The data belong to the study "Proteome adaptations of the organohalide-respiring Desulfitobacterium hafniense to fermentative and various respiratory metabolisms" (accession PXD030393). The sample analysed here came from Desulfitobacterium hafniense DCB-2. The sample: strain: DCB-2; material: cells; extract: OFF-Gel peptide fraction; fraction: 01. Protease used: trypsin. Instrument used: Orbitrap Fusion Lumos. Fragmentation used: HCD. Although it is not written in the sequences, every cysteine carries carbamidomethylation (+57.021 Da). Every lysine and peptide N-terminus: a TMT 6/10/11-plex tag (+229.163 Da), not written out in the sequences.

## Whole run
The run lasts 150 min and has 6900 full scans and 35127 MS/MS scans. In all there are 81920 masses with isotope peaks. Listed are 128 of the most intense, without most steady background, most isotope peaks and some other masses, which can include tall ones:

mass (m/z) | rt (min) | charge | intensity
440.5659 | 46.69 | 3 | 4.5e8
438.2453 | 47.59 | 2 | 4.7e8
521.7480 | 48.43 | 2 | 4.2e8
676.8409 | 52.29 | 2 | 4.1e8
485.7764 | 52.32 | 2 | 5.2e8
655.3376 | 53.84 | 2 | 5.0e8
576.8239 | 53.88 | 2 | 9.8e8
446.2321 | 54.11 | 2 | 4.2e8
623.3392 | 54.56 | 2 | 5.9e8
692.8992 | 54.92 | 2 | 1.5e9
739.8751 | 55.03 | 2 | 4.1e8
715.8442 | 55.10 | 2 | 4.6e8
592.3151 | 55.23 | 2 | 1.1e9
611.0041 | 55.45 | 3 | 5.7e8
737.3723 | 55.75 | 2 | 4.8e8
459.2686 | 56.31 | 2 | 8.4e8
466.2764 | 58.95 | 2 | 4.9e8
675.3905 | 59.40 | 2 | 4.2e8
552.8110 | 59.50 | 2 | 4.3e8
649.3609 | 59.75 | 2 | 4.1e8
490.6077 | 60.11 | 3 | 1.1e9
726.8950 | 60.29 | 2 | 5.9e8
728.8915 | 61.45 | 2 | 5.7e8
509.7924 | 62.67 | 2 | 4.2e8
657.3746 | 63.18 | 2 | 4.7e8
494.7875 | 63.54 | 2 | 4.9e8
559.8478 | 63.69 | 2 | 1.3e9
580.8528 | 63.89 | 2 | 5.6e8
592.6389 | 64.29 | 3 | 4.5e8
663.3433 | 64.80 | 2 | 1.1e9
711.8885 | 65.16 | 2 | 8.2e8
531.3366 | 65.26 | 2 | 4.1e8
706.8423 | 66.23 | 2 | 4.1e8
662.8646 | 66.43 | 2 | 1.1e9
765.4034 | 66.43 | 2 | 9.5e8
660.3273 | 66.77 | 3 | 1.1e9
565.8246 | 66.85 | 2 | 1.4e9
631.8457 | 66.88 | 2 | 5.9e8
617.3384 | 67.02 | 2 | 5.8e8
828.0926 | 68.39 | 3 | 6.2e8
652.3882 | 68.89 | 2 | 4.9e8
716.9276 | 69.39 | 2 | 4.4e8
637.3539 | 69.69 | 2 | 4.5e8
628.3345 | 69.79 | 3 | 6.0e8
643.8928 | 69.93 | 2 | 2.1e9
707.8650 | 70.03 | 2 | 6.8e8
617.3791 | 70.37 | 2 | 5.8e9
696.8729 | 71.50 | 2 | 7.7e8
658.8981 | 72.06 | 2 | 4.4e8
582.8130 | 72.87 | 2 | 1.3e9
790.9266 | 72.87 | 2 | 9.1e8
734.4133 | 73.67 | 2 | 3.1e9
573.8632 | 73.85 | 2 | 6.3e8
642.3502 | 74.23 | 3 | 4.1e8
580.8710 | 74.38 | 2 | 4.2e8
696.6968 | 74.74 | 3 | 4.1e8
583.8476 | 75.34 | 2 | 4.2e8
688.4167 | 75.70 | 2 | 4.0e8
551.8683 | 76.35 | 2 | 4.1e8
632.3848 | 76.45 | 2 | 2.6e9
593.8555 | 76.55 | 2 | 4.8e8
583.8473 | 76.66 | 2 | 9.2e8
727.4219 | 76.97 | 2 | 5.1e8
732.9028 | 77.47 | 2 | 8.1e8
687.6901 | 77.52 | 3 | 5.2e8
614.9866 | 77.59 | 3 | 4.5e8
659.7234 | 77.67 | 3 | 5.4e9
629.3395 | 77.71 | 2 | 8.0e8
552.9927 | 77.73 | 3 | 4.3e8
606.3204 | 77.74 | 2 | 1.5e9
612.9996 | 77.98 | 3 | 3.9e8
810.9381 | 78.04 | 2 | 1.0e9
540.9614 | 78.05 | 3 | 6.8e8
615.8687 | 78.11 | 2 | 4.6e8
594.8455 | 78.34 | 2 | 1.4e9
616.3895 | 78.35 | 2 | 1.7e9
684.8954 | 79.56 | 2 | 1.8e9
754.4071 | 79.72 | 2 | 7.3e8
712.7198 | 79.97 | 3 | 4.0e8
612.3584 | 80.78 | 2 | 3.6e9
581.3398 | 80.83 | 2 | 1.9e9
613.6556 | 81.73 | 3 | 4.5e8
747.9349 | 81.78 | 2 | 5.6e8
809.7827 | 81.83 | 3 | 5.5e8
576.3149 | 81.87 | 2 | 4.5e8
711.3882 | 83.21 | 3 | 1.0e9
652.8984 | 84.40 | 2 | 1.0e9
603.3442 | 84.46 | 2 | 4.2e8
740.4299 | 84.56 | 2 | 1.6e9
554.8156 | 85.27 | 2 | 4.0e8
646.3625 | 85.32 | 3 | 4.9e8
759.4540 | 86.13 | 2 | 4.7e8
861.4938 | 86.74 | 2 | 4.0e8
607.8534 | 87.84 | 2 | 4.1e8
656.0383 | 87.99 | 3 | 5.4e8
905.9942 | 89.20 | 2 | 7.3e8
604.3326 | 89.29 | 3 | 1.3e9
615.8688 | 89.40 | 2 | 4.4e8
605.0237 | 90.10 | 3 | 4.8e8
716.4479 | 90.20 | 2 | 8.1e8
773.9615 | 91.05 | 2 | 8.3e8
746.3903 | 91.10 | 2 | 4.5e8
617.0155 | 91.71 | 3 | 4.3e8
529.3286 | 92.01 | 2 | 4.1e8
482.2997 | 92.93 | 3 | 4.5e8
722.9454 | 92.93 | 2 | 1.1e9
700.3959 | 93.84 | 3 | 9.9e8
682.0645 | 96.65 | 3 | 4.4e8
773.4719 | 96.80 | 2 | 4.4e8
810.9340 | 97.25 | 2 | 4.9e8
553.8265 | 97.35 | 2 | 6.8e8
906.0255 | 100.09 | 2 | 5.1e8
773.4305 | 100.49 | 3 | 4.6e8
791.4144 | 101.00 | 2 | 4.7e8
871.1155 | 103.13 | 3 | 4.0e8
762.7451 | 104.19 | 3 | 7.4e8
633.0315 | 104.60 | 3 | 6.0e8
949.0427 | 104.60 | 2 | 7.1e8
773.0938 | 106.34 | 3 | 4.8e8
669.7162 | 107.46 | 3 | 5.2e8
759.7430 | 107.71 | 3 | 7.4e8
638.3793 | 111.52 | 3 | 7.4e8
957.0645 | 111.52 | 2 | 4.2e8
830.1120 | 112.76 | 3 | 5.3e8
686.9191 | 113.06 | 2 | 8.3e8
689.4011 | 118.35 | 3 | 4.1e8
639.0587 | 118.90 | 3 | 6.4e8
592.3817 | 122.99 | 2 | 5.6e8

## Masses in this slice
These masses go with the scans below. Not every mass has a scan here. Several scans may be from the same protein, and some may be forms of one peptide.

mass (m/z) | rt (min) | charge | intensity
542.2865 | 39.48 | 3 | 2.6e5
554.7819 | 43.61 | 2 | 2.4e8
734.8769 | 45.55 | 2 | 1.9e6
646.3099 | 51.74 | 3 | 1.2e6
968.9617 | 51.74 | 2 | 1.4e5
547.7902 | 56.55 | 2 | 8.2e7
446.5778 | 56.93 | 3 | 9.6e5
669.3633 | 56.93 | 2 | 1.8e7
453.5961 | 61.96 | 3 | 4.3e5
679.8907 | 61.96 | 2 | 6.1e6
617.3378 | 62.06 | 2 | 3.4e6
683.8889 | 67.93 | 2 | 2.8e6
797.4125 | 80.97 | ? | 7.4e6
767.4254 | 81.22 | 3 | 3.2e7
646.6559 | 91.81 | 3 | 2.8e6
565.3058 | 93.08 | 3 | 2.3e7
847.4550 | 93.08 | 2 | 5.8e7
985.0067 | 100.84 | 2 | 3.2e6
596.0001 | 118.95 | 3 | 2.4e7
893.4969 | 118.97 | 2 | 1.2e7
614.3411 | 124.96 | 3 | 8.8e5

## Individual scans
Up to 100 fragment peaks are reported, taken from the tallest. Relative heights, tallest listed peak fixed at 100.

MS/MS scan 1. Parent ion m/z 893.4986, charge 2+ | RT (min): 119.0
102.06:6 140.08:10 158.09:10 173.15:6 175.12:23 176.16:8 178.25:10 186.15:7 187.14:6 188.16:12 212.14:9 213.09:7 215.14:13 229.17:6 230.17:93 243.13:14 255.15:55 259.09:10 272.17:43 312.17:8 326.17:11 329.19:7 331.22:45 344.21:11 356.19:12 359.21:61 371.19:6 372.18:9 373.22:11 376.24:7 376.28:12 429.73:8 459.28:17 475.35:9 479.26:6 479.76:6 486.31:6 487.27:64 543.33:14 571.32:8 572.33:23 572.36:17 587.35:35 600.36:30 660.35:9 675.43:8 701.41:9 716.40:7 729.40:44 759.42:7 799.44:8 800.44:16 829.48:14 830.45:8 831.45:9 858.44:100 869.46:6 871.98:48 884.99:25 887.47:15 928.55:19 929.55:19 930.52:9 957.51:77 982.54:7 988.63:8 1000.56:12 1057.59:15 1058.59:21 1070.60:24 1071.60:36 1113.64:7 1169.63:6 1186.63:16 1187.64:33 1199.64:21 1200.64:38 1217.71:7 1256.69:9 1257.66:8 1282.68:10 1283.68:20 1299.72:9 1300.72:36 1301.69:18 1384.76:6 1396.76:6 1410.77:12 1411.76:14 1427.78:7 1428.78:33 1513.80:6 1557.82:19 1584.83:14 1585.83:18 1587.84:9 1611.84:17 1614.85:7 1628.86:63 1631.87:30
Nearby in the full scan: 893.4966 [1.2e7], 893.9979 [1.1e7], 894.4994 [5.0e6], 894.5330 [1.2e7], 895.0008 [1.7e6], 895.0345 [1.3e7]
Top candidate: EQLEEVLETLTPR
Assignment confidence: almost certain, 99%
Protein: RNA polymerase sigma factor SigA (sigA, B8FTY1)
Labelled peaks: 102.06: imm(E) | 158.09: y1-17 | 175.12: y1 | 187.14: internal TL-28 | 215.14: internal TL | 230.17: intact tag | 243.13: internal LE | 255.15: y2-17 | 259.09: internal EE | 272.17: y2 | 331.22: a1 | 356.19: y3-17 | 359.21: b1 | 371.19: internal QLE | 372.18: internal LEE | 373.22: y3 | 459.28: a2 | 486.31: y4 | 487.27: b2 | 572.36: a3 | 587.35: y5 | 600.36: b3 | 701.41: a4 | 716.40: y6 | 729.40: b4 | 829.48: y7 | 830.45: a5 | 831.45: a5 M+1 | 858.44: b5 | 928.55: y8 | 929.55: y8 M+1 | 957.51: b6 | 1057.59: y9 | 1070.60: b7 | 1186.63: y10 | 1199.64: b8 | 1282.68: b9-18 | 1299.72: y11 | 1427.78: y12

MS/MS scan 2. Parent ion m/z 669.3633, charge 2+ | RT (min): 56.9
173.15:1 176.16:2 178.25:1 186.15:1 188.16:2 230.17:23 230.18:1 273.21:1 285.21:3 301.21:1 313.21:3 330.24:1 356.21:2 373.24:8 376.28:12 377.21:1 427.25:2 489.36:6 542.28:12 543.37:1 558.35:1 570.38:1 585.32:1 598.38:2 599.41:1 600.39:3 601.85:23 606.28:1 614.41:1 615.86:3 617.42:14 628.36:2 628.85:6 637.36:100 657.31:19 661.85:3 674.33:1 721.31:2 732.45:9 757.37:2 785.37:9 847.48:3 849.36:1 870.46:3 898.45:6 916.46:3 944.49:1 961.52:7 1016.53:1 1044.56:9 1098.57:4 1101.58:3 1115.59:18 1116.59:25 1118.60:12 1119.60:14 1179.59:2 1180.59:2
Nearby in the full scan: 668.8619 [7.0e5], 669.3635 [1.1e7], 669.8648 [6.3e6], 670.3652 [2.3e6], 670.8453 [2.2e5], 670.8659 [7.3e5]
Top candidate: M(+15.99)NDDQLK
Assignment confidence: highly likely, 90%
Protein: RNA polymerase sigma factor SigA (sigA, B8FTY1)
Labelled peaks: 230.17: intact tag | 376.28: y1 | 377.21: b1 | 427.25: b2-64 | 489.36: y2 | 542.28: b3-64 | 599.41: y3-18 | 600.39: y3-17 | 606.28: b3 | 617.42: y3 | 637.36: precursor-64^2 | 657.31: b4-64 | 721.31: b4 | 732.45: y4 | 785.37: b5-64 | 847.48: y5 | 849.36: b5 | 898.45: b6-64 | 944.49: y6-17 | 961.52: y6

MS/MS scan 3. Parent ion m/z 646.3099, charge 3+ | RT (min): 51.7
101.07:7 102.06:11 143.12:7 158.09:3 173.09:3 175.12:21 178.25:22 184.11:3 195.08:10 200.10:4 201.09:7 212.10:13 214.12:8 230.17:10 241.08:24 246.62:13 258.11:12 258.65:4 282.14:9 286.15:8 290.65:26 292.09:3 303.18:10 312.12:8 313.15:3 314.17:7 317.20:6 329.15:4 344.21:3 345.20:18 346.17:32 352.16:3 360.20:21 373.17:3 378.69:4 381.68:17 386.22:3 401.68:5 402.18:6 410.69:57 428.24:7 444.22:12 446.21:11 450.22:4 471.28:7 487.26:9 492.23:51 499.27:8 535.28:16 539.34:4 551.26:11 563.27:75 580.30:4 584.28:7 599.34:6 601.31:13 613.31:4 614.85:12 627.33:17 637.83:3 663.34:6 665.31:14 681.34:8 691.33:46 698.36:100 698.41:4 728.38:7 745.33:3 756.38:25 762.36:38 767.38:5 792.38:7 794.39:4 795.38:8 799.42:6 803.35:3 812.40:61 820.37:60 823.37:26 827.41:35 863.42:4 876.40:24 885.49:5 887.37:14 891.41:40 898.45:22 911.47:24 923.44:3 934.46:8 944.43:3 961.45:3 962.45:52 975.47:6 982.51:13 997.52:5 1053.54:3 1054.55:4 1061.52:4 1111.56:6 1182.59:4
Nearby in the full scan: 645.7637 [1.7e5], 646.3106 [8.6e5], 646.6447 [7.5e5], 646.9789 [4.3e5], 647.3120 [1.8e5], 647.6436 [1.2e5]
Top candidate: DM(+15.99)AQEAAVNPNTM(+15.99)QR
Assignment confidence: almost certain, 99%
Protein: Transcriptional regulator, GntR family (Dhaf_2547, B8FV65)
Labelled peaks: 101.07: imm(Q) | 102.06: imm(E) | 158.09: y1-17 | 175.12: y1 | 230.17: intact tag | 286.15: y2-17 | 303.18: y2 | 313.15: internal PNT | 317.20: a1 | 329.15: internal AQE | 345.20: b1 | 373.17: y6-17^2 | 381.68: y6^2 | 386.22: y3-64 | 428.24: b2-64 | 450.22: y3 | 487.26: y4-64 | 492.23: b2 | 499.27: b3-64 | 535.28: a3 | 551.26: y4 | 563.27: b3 | 601.31: y5-64 | 627.33: b4-64 | 663.34: a4 | 665.31: y5 | 691.33: b4 | 698.36: y6-64 | 745.33: y6-17 | 756.38: b5-64 | 762.36: y6 | 792.38: a5 | 803.35: b5-17 | 812.40: y7-64 | 820.37: b5 | 827.41: b6-64 | 863.42: a6 | 876.40: y7 | 891.41: b6 | 898.45: b7-64 | 911.47: y8-64 | 934.46: a7 | 944.43: b7-18 | 962.45: b7 | 975.47: y8 | 982.51: y9-64 | 997.52: b8-64 | 1053.54: y10-64 | 1054.55: y10-64 M+1 | 1061.52: b8 | 1111.56: b9-64 | 1182.59: y11-64

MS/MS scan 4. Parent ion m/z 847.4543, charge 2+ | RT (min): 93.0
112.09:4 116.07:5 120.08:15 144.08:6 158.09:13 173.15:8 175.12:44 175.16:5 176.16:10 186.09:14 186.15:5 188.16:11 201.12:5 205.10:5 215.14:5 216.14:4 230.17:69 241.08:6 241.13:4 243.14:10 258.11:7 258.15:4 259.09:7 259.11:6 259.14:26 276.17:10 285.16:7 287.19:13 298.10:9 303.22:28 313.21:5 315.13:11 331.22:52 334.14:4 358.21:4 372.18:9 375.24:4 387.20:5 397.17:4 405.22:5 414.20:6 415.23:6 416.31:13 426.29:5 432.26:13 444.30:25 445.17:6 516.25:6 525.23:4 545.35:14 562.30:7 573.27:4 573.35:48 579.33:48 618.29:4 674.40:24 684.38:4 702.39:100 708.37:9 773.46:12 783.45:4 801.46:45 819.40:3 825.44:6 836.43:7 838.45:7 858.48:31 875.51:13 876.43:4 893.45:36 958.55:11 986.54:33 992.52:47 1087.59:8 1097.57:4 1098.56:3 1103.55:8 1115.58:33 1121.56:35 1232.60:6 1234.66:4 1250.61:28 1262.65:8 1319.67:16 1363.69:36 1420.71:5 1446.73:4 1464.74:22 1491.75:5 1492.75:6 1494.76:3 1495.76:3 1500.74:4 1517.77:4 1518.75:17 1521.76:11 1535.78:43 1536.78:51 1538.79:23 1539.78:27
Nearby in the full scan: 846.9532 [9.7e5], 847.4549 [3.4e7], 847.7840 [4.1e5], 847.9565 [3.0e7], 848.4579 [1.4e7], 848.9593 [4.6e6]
Top candidate: TLEEVGQEFGVTR
Assignment confidence: almost certain, 99%
Protein: RNA polymerase sigma factor SigA (sigA, B8FTY1)
Labelled peaks: 112.09: imm(R-17) | 120.08: imm(F) | 158.09: y1-17 | 175.12: y1 | 186.09: internal GQ | 201.12: internal VT | 205.10: internal FG | 215.14: internal LE-28 | 230.17: intact tag | 241.08: internal EE-18 | 243.14: internal LE | 258.11: internal QE | 258.15: internal GVT | 259.09: internal EE | 259.14: y2-17 | 276.17: y2 | 285.16: internal VGQ | 303.22: a1 | 315.13: internal GQE | 331.22: b1 | 334.14: internal EFG | 358.21: y3-17 | 372.18: internal LEE | 375.24: y3 | 405.22: internal FGVT | 414.20: internal EVGQ | 415.23: y4-17 | 416.31: a2 | 426.29: b2-18 | 432.26: y4 | 444.30: b2 | 545.35: a3 | 562.30: y5-17 | 573.35: b3 | 579.33: y5 | 674.40: a4 | 684.38: b4-18 | 702.39: b4 | 708.37: y6 | 773.46: a5 | 783.45: b5-18 | 801.46: b5 | 819.40: y7-17 | 836.43: y7 | 838.45: precursor-18^2 | 858.48: b6 | 876.43: y8-17 | 893.45: y8 | 958.55: a7 | 986.54: b7 | 992.52: y9 | 1087.59: a8 | 1097.57: b8-18 | 1098.56: b8-17 | 1103.55: y10-18 | 1115.58: b8 | 1121.56: y10 | 1232.60: y11-18 | 1234.66: a9 | 1250.61: y11 | 1262.65: b9 | 1319.67: b10 | 1363.69: y12

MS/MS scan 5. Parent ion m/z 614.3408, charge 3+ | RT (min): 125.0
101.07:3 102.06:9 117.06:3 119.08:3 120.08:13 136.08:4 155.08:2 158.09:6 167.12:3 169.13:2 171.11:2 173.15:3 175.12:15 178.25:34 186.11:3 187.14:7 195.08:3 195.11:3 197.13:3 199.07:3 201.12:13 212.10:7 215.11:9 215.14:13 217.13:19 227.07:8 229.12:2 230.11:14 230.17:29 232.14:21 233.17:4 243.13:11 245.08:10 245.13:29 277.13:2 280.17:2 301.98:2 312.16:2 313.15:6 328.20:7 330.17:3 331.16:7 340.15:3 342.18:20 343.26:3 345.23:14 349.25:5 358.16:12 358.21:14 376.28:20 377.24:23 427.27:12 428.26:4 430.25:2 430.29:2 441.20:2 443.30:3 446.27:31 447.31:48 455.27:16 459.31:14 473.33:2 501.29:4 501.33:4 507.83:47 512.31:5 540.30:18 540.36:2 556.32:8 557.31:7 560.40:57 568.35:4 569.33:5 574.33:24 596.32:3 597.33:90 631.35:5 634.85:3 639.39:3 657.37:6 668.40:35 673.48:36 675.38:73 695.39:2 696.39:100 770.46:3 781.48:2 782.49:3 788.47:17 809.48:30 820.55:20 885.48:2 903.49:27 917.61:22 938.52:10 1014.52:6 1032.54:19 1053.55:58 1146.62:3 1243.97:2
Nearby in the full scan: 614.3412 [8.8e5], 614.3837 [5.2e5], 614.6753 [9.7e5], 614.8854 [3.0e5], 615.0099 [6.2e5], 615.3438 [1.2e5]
Top candidate: FYGVLEDITQTLGR
Assignment confidence: almost certain, 99%
Protein: DNA polymerase beta domain protein region (Dhaf_3941, B8FSG7)
Labelled peaks: 101.07: imm(Q) | 102.06: imm(E) | 120.08: imm(F) | 136.08: imm(Y) | 158.09: y1-17 | 171.11: internal LG | 175.12: y1 | 187.14: internal IT-28 | 197.13: internal IT-18 | 201.12: internal DI-28 | 212.10: internal TQ-18 | 215.11: y2-17 | 215.14: internal IT | 227.07: internal ED-18 | 229.12: internal DI | 230.11: internal TQ | 230.17: intact tag | 232.14: y2 | 243.13: internal LE | 245.08: internal ED | 312.16: internal DIT-18 | 313.15: internal TQT-18 | 328.20: y3-17 | 330.17: internal DIT | 331.16: internal TQT | 340.15: internal LED-18 | 345.23: y3 | 349.25: a1 | 358.16: internal LED | 377.24: b1 | 428.26: y4-18 | 446.27: y4 | 512.31: a2 | 540.30: b2 | 556.32: y5-18 | 557.31: y5-17 | 569.33: a3 | 574.33: y5 | 597.33: b3 | 657.37: y6-18 | 668.40: a4 | 675.38: y6 | 696.39: b4 | 770.46: y7-18 | 781.48: a5 | 788.47: y7 | 809.48: b5 | 885.48: y8-18 | 903.49: y8 | 938.52: b6 | 1014.52: y9-18 | 1032.54: y9 | 1053.55: b7

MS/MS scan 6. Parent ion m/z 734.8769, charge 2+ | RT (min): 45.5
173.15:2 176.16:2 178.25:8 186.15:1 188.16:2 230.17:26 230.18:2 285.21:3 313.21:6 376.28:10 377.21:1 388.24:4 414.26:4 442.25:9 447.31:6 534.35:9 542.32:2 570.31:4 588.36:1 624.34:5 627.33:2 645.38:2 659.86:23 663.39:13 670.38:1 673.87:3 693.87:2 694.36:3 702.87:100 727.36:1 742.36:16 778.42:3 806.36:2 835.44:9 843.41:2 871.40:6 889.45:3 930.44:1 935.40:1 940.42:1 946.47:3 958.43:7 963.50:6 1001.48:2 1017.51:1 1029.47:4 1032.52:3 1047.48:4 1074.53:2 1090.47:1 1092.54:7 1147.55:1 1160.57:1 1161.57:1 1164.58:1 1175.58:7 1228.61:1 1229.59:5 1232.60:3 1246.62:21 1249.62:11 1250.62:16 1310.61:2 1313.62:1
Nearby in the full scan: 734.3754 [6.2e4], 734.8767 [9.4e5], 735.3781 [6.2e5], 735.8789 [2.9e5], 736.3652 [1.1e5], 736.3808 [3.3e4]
Top candidate: M(+15.99)EQGDESAK
Assignment confidence: almost certain, 99%
Protein: RNA polymerase sigma factor SigA (sigA, B8FTY1)
Labelled peaks: 230.17: intact tag | 376.28: y1 | 377.21: b1 | 442.25: b2-64 | 447.31: y2 | 534.35: y3 | 570.31: b3-64 | 627.33: b4-64 | 645.38: y4-18 | 663.39: y4 | 702.87: precursor-64^2 | 742.36: b5-64 | 778.42: y5 | 806.36: b5 | 835.44: y6 | 871.40: b6-64 | 935.40: b6 | 946.47: y7-17 | 958.43: b7-64 | 963.50: y7 | 1029.47: b8-64 | 1074.53: y8-18 | 1092.54: y8

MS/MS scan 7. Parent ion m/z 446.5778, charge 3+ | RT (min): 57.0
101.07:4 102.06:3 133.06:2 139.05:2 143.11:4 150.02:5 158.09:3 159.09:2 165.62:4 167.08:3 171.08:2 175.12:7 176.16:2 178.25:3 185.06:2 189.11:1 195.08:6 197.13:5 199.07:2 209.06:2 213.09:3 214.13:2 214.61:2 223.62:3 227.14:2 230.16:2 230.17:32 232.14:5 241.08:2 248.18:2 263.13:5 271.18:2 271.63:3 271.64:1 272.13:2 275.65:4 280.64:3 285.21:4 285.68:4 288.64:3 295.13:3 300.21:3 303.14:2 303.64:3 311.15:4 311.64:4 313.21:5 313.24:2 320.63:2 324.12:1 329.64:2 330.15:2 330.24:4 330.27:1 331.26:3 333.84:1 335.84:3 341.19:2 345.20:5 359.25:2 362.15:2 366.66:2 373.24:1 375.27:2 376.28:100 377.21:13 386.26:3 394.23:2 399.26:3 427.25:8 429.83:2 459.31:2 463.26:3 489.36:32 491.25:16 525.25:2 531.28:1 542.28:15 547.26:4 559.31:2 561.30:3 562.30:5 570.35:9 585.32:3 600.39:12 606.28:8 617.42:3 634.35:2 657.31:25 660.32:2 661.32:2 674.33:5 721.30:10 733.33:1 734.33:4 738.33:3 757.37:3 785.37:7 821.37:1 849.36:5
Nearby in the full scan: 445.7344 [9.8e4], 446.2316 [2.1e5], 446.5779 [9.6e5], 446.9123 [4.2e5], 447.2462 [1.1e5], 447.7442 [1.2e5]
The same neutral mass as scan 2, at another charge and at about the same time. The peaks in common include scan 2's b1, b3, b4, b5, y1, y2 and y3.
Top candidate: M(+15.99)NDDQLK
Assignment confidence: almost certain, 99%
Protein: RNA polymerase sigma factor SigA (sigA, B8FTY1)
Labelled peaks: 101.07: imm(Q) | 230.17: intact tag | 359.25: y1-17 | 376.28: y1 | 377.21: b1 | 427.25: b2-64 | 463.26: a2 | 489.36: y2 | 491.25: b2 | 542.28: b3-64 | 600.39: y3-17 | 606.28: b3 | 617.42: y3 | 657.31: b4-64 | 721.30: b4 | 785.37: b5-64 | 821.37: a5 | 849.36: b5

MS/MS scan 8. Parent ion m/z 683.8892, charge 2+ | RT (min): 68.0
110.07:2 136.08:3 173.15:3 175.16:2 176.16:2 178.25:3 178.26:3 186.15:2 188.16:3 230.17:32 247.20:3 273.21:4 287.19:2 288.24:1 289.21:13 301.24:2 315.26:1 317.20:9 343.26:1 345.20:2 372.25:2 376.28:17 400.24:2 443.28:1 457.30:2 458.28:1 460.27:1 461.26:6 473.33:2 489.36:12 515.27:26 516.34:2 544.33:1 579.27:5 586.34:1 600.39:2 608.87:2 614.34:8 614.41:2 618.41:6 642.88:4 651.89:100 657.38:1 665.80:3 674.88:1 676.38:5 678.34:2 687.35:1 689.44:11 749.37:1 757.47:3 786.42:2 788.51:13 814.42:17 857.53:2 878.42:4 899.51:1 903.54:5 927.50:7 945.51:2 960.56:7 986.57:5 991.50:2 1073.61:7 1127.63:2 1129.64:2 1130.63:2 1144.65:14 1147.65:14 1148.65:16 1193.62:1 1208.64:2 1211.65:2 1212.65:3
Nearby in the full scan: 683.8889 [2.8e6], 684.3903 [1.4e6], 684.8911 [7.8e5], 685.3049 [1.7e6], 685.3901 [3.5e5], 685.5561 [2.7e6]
Top candidate: SM(+15.99)DVAEIK
Assignment confidence: almost certain, 99%
Protein: DNA polymerase beta domain protein region (Dhaf_3941, B8FSG7)
Labelled peaks: 230.17: intact tag | 289.21: a1 | 317.20: b1 | 376.28: y1 | 400.24: b2-64 | 489.36: y2 | 515.27: b3-64 | 579.27: b3 | 600.39: y3-18 | 614.34: b4-64 | 618.41: y3 | 651.89: precursor-64^2 | 674.88: precursor-18^2 | 678.34: b4 | 689.44: y4 | 749.37: b5 | 788.51: y5 | 814.42: b6-64 | 878.42: b6 | 903.54: y6 | 927.50: b7-64 | 986.57: y7-64 | 991.50: b7

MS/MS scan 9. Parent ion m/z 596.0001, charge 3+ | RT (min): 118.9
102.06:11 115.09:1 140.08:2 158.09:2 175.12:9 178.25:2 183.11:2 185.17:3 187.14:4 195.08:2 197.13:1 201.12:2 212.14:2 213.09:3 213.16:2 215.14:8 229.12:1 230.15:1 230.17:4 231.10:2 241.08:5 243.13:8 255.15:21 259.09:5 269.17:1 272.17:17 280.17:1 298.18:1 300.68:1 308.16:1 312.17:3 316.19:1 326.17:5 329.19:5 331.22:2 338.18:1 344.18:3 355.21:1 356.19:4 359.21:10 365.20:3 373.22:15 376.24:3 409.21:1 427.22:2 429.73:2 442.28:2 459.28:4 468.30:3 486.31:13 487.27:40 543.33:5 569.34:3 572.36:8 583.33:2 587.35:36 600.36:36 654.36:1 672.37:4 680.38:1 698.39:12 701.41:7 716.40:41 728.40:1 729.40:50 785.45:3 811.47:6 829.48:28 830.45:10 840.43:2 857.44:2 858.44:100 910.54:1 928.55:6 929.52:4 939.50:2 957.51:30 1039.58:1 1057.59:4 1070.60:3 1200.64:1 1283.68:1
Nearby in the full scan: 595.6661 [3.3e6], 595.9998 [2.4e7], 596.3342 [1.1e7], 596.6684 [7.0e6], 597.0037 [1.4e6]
The same neutral mass as scan 1, in a different charge state and at about the same time. Shared peaks include that scan's y2, y3, y4, y5, y6, y7, y8 and y9.
Top candidate: EQLEEVLETLTPR
Assignment confidence: almost certain, 99%
Protein: RNA polymerase sigma factor SigA (sigA, B8FTY1)
Labelled peaks: 102.06: imm(E) | 158.09: y1-17 | 175.12: y1 | 185.17: internal VL-28 | 187.14: internal TL-28 | 197.13: internal TL-18 | 201.12: internal EV-28 | 213.09: internal ET-18 | 213.16: internal VL | 215.14: internal TL | 229.12: internal EV | 230.17: intact tag | 231.10: internal ET | 241.08: internal EE-18 | 243.13: internal LE | 255.15: y2-17 | 259.09: internal EE | 272.17: y2 | 298.18: internal TLT-18 | 316.19: internal TLT | 326.17: internal LET-18 | 331.22: a1 | 344.18: internal LET | 355.21: y3-18 | 356.19: y3-17 | 359.21: b1 | 373.22: y3 | 459.28: a2 | 468.30: y4-18 | 486.31: y4 | 487.27: b2 | 569.34: y5-18 | 572.36: a3 | 583.33: b3-17 | 587.35: y5 | 600.36: b3 | 698.39: y6-18 | 701.41: a4 | 716.40: y6 | 729.40: b4 | 811.47: y7-18 | 829.48: y7 | 830.45: a5 | 840.43: b5-18 | 858.44: b5 | 910.54: y8-18 | 928.55: y8 | 929.52: a6 | 939.50: b6-18 | 957.51: b6 | 1039.58: y9-18 | 1057.59: y9 | 1070.60: b7

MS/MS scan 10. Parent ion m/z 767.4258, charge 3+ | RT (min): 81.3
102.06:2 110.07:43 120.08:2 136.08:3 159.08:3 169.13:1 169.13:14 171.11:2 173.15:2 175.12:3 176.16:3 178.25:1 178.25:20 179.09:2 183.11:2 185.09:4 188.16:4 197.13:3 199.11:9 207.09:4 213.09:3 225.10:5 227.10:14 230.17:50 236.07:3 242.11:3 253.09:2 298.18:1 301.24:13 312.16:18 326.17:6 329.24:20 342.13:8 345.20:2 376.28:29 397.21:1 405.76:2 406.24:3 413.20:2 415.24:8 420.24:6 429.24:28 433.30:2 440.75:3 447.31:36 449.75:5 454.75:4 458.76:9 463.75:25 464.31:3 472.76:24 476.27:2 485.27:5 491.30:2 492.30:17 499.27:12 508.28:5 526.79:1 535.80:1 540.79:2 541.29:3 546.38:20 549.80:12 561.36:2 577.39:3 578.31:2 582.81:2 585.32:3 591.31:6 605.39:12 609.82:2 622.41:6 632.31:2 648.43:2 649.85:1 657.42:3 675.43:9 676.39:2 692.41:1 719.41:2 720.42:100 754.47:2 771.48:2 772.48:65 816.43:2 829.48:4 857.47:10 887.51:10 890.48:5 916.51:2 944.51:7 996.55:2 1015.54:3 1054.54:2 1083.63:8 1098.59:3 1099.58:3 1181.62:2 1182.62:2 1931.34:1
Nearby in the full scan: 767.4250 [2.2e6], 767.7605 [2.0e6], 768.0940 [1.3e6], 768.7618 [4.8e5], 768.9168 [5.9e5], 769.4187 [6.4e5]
Top candidate: VYLDHSATTPVDPEVAK
Assignment confidence: almost certain, 99%
Protein: Cysteine desulfurase IscS (iscS, B8FQR1)
Labelled peaks: 102.06: imm(E) | 110.07: imm(H) | 136.08: imm(Y) | 159.08: internal SA | 169.13: internal PV-28 | 171.11: internal VA | 185.09: internal DP-28 | 197.13: internal PV | 199.11: internal TP | 207.09: internal HS-18 | 213.09: internal DP | 225.10: internal HS | 227.10: internal PE | 230.17: intact tag | 253.09: internal DH | 298.18: internal TPV | 301.24: a1 | 312.16: internal PVD | 326.17: internal PEV | 329.24: b1 | 342.13: internal DPE | 376.28: y1 | 397.21: internal PEVA | 413.20: internal TPVD | 420.24: b5-18^2 | 429.24: b5^2 | 447.31: y2 | 463.75: b6-18^2 | 464.31: a2 | 472.76: b6^2 | 485.27: y7-17^2 | 492.30: b2 | 499.27: b7-18^2 | 508.28: b7^2 | 546.38: y3 | 549.80: b8-18^2 | 577.39: a3 | 605.39: b3 | 657.42: y4-18 | 675.43: y4 | 720.42: b4 | 754.47: y5-18 | 772.48: y5 | 829.48: a5 | 857.47: b5 | 887.51: y6 | 916.51: a6 | 944.51: b6 | 1015.54: b7 | 1083.63: y8 | 1098.59: b8-18 | 1099.58: b8-18 M+1

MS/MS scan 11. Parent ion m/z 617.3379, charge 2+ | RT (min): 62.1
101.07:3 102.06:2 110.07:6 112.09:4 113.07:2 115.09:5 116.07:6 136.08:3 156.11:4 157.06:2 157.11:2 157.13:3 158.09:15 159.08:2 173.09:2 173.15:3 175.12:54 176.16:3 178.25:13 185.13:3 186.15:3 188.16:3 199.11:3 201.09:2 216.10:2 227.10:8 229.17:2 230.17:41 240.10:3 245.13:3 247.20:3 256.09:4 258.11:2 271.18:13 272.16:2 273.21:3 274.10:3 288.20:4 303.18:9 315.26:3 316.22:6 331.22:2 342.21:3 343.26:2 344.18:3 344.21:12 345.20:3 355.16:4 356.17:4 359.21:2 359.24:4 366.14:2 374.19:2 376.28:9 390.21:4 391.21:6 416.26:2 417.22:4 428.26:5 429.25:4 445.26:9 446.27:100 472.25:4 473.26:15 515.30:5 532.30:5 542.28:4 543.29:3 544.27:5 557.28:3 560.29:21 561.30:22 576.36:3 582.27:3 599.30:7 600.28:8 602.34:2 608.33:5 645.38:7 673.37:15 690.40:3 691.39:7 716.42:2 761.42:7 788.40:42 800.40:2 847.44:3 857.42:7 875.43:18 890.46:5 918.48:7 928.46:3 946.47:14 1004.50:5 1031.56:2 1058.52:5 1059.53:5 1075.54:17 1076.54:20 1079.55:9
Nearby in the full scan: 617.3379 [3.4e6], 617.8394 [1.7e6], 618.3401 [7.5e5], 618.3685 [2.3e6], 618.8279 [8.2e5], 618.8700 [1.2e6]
Top candidate: NESLDSALR
Assignment confidence: almost certain, 99%
Protein: Small ribosomal subunit protein bS21 (rpsU, B8FUM7)
Labelled peaks: 102.06: imm(E) | 112.09: imm(R-17) | 157.11: y1-18 | 157.13: internal AL-28 | 158.09: y1-17 | 159.08: internal SA | 175.12: y1 | 185.13: internal AL | 230.17: intact tag | 256.09: internal DSA-18 | 271.18: y2-17 | 272.16: internal SAL | 274.10: internal DSA | 288.20: y2 | 316.22: a1 | 342.21: y3-17 | 344.21: b1 | 359.24: y3 | 428.26: y4-18 | 429.25: y4-17 | 445.26: a2 | 446.27: y4 | 473.26: b2 | 532.30: a3 | 542.28: b3-18 | 543.29: y5-18 | 544.27: y5-17 | 560.29: b3 | 561.30: y5 | 608.33: precursor-18^2 | 645.38: a4 | 673.37: b4 | 761.42: y7 | 788.40: b5 | 847.44: a6 | 857.42: b6-18 | 875.43: b6 | 890.46: y8 | 918.48: a7 | 928.46: b7-18 | 946.47: b7

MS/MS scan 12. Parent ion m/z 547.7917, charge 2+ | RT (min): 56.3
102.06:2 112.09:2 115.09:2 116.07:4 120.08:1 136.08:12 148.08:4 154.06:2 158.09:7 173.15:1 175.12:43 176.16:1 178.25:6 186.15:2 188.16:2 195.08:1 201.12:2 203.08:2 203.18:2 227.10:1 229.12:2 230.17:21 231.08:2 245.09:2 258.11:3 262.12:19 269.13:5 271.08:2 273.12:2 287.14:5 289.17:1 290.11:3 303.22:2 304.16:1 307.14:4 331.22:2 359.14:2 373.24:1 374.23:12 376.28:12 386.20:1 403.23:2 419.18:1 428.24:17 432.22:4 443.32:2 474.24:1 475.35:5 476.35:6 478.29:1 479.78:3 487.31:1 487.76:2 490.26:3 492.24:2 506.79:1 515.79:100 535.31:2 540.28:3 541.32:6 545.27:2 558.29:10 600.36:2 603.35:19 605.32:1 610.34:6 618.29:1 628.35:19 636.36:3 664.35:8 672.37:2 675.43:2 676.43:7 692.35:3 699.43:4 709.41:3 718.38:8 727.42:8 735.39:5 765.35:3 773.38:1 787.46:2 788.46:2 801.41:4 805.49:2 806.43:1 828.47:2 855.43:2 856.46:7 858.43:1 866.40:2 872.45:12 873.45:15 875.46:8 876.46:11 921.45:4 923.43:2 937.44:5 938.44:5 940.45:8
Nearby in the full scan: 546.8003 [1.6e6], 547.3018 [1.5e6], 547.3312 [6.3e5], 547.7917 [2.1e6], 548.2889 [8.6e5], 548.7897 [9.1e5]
Top candidate: M(+15.99)DISVER
Assignment confidence: almost certain, 99%
Protein: RNA polymerase sigma factor SigA (sigA, B8FTY1)
Labelled peaks: 102.06: imm(E) | 112.09: imm(R-17) | 158.09: y1-17 | 175.12: y1 | 230.17: intact tag | 287.14: y2-17 | 304.16: y2 | 386.20: y3-17 | 403.23: y3 | 428.24: b2-64 | 490.26: y4 | 492.24: b2 | 515.79: precursor-64^2 | 541.32: b3-64 | 603.35: y5 | 605.32: b3 | 628.35: b4-64 | 664.35: a4 | 692.35: b4 | 718.38: y6 | 727.42: b5-64 | 856.46: b6-64

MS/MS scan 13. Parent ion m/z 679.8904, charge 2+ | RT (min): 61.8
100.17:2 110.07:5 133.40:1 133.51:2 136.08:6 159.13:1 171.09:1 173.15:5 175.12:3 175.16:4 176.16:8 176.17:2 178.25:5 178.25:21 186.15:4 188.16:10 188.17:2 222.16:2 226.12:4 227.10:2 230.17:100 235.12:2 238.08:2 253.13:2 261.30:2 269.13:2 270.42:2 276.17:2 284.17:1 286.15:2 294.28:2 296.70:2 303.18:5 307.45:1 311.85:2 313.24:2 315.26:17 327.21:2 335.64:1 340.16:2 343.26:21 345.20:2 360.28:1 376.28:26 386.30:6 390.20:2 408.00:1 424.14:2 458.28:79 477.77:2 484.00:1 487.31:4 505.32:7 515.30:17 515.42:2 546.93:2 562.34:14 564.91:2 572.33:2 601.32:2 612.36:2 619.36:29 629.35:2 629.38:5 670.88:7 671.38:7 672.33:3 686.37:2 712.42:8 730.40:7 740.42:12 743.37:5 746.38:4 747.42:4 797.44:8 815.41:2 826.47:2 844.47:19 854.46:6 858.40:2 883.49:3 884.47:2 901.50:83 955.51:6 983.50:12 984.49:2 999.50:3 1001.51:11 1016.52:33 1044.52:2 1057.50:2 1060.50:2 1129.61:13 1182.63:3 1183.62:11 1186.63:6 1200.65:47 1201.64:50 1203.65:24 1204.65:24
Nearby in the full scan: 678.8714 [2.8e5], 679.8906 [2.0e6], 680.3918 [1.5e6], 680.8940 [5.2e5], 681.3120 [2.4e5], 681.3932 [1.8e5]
Top candidate: LN(+0.98)GPQGGEK
Assignment confidence: almost certain, 99%
Protein: Cysteine desulfurase IscS (iscS, B8FQR1)
Labelled peaks: 226.12: internal PQ | 230.17: intact tag | 315.26: a1 | 340.16: internal GPQG | 343.26: b1 | 376.28: y1 | 458.28: b2 | 487.31: a3 | 505.32: y2 | 515.30: b3 | 562.34: y3 | 612.36: b4 | 619.36: y4 | 670.88: precursor-18^2 | 671.38: precursor-17^2 | 712.42: a5 | 730.40: y5-17 | 740.42: b5 | 747.42: y5 | 797.44: b6 | 826.47: y6-18 | 844.47: y6 | 854.46: b7 | 883.49: y7-18 | 884.47: y7-17 | 901.50: y7 | 955.51: a8 | 983.50: b8 | 999.50: y8-17 | 1016.52: y8

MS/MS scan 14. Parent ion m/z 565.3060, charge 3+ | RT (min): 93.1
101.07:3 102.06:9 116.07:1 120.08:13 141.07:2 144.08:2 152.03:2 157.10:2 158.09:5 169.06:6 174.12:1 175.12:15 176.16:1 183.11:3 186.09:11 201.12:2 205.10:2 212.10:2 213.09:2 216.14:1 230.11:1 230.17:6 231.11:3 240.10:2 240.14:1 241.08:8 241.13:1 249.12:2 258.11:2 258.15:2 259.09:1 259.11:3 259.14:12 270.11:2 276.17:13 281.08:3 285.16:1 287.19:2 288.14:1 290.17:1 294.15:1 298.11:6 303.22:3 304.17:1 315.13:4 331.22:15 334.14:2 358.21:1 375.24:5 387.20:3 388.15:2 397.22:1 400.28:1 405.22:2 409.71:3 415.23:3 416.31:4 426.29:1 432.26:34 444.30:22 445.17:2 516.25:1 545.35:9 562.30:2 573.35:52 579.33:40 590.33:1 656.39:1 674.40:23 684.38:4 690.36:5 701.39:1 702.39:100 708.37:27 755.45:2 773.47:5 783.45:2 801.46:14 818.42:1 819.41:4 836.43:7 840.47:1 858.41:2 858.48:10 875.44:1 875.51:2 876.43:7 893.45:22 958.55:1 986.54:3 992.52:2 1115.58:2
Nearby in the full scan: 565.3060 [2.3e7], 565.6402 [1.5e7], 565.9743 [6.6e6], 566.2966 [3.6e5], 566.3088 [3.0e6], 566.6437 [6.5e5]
The same neutral mass as scan 4, at another charge and at about the same time. Shared peaks include that scan's y2, y3, y4, y5, y6, y7, y8 and y9.
Top candidate: TLEEVGQEFGVTR
Assignment confidence: almost certain, 99%
Protein: RNA polymerase sigma factor SigA (sigA, B8FTY1)
Labelled peaks: 101.07: imm(Q) | 102.06: imm(E) | 120.08: imm(F) | 157.10: internal VG | 158.09: y1-17 | 175.12: y1 | 183.11: internal VT-18 | 186.09: internal GQ | 201.12: internal VT | 205.10: internal FG | 230.11: internal QE-28 | 230.17: intact tag | 240.10: internal QE-18 | 240.14: internal GVT-18 | 241.08: internal EE-18 | 258.11: internal QE | 258.15: internal GVT | 259.09: internal EE | 259.14: y2-17 | 276.17: y2 | 285.16: internal VGQ | 290.17: y5^2 | 303.22: a1 | 304.17: internal FGV | 315.13: internal GQE | 331.22: b1 | 334.14: internal EFG | 358.21: y3-17 | 375.24: y3 | 405.22: internal FGVT | 409.71: y7-18^2 | 415.23: y4-17 | 416.31: a2 | 426.29: b2-18 | 432.26: y4 | 444.30: b2 | 545.35: a3 | 562.30: y5-17 | 573.35: b3 | 579.33: y5 | 674.40: a4 | 684.38: b4-18 | 690.36: y6-18 | 702.39: b4 | 708.37: y6 | 773.47: a5 | 783.45: b5-18 | 801.46: b5 | 818.42: y7-18 | 819.41: y7-17 | 836.43: y7 | 840.47: b6-18 | 858.48: b6 | 875.44: y8-18 | 876.43: y8-17 | 893.45: y8 | 958.55: a7 | 986.54: b7 | 992.52: y9 | 1115.58: b8

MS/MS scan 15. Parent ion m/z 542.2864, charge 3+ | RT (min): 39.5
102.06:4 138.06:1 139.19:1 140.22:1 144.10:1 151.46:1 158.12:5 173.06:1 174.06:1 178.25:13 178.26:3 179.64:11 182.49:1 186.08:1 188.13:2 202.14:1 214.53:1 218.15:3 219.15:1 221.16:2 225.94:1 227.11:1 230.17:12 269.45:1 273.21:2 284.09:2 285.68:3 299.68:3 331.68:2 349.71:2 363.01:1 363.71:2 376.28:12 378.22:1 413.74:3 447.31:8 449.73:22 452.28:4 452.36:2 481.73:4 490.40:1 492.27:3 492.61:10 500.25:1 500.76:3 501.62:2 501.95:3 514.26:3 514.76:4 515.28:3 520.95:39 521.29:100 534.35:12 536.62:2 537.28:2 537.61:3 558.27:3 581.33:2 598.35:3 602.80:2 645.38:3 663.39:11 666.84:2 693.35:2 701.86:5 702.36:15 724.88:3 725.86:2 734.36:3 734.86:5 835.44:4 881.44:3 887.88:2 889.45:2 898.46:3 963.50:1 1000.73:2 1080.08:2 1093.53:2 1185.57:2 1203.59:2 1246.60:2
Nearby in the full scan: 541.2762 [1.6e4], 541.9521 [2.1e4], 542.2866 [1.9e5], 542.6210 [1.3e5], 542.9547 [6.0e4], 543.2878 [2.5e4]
Against scan 6, this peptide measures about 156.10 Da heavier. Recurring here: scan 6's y1, y2, y3, y4, y6 and y7.
Top candidate: RM(+15.99)EQGDESAK
Assignment confidence: highly likely, 90%
Protein: RNA polymerase sigma factor SigA (sigA, B8FTY1)
Labelled peaks: 102.06: imm(E) | 230.17: intact tag | 331.68: b3^2 | 376.28: y1 | 447.31: y2 | 481.73: b6^2 | 520.95: precursor-64^3 | 534.35: y3 | 536.62: precursor-17^3 | 598.35: b3-64 | 645.38: y4-18 | 663.39: y4 | 835.44: y6 | 898.46: b6-64 | 963.50: y7 | 1185.57: b9-64

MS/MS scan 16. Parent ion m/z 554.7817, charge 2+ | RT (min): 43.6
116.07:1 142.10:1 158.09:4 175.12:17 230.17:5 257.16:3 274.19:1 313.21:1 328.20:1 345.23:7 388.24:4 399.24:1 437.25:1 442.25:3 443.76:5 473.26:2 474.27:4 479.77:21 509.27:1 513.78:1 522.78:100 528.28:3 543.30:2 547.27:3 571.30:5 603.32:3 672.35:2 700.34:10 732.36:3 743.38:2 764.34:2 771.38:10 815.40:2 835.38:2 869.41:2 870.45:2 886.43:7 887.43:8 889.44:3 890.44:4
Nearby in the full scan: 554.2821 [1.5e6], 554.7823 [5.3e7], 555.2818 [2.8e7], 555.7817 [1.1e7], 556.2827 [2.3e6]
Top candidate: M(+15.99)EEEAVR
Assignment confidence: almost certain, 99%
Protein: Cysteine desulfurase IscS (iscS, B8FQR1)
Labelled peaks: 158.09: y1-17 | 175.12: y1 | 230.17: intact tag | 257.16: y2-17 | 274.19: y2 | 328.20: y3-17 | 345.23: y3 | 442.25: b2-64 | 474.27: y4 | 522.78: precursor-64^2 | 571.30: b3-64 | 603.32: y5 | 700.34: b4-64 | 732.36: y6 | 764.34: b4 | 771.38: b5-64 | 835.38: b5 | 870.45: b6-64

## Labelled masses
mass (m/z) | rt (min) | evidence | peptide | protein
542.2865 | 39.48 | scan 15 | RM(+15.99)EQGDESAK | sigA
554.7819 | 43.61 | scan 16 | M(+15.99)EEEAVR | iscS
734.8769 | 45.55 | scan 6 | M(+15.99)EQGDESAK | sigA
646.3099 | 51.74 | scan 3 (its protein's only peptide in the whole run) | DM(+15.99)AQEAAVNPNTM(+15.99)QR | Transcriptional regulator, GntR family (B8FV65) (rests on one peptide)
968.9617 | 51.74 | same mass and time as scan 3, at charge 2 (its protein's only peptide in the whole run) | DM(+15.99)AQEAAVNPNTM(+15.99)QR | Transcriptional regulator, GntR family (B8FV65) (rests on one peptide)
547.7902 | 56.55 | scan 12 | M(+15.99)DISVER | sigA
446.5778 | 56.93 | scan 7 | M(+15.99)NDDQLK | sigA
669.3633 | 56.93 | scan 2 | M(+15.99)NDDQLK | sigA
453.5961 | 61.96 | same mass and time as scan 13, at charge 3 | LN(+0.98)GPQGGEK | iscS
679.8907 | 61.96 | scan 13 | LN(+0.98)GPQGGEK | iscS
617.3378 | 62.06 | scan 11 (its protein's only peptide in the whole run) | NESLDSALR | rpsU (rests on one peptide)
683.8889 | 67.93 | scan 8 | SM(+15.99)DVAEIK | DNA polymerase beta domain protein region (B8FSG7)
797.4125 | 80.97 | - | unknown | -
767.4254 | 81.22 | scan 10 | VYLDHSATTPVDPEVAK | iscS
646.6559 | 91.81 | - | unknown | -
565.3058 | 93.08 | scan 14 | TLEEVGQEFGVTR | sigA
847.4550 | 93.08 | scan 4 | TLEEVGQEFGVTR | sigA
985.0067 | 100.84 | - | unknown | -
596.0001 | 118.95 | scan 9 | EQLEEVLETLTPR | sigA
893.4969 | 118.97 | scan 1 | EQLEEVLETLTPR | sigA
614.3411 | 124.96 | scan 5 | FYGVLEDITQTLGR | DNA polymerase beta domain protein region (B8FSG7)

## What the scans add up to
- Scans 1, 2, 4, 6, 7, 9, 12, 14 and 15: 6 peptides of RNA polymerase sigma factor SigA (sigA, B8FTY1). These scans cover residues 1-7, 127-136, 247-253, 302-314 and 332-344 of its 372 residues.
- Scans 5 and 8: 2 peptides of DNA polymerase beta domain protein region (Dhaf_3941, B8FSG7). These scans cover residues 2-9 and 56-69 of its 99 residues.
- Scans 10, 13 and 16: 3 peptides of Cysteine desulfurase IscS (iscS, B8FQR1). These scans cover residues 4-20, 257-263 and 284-292 of its 400 residues.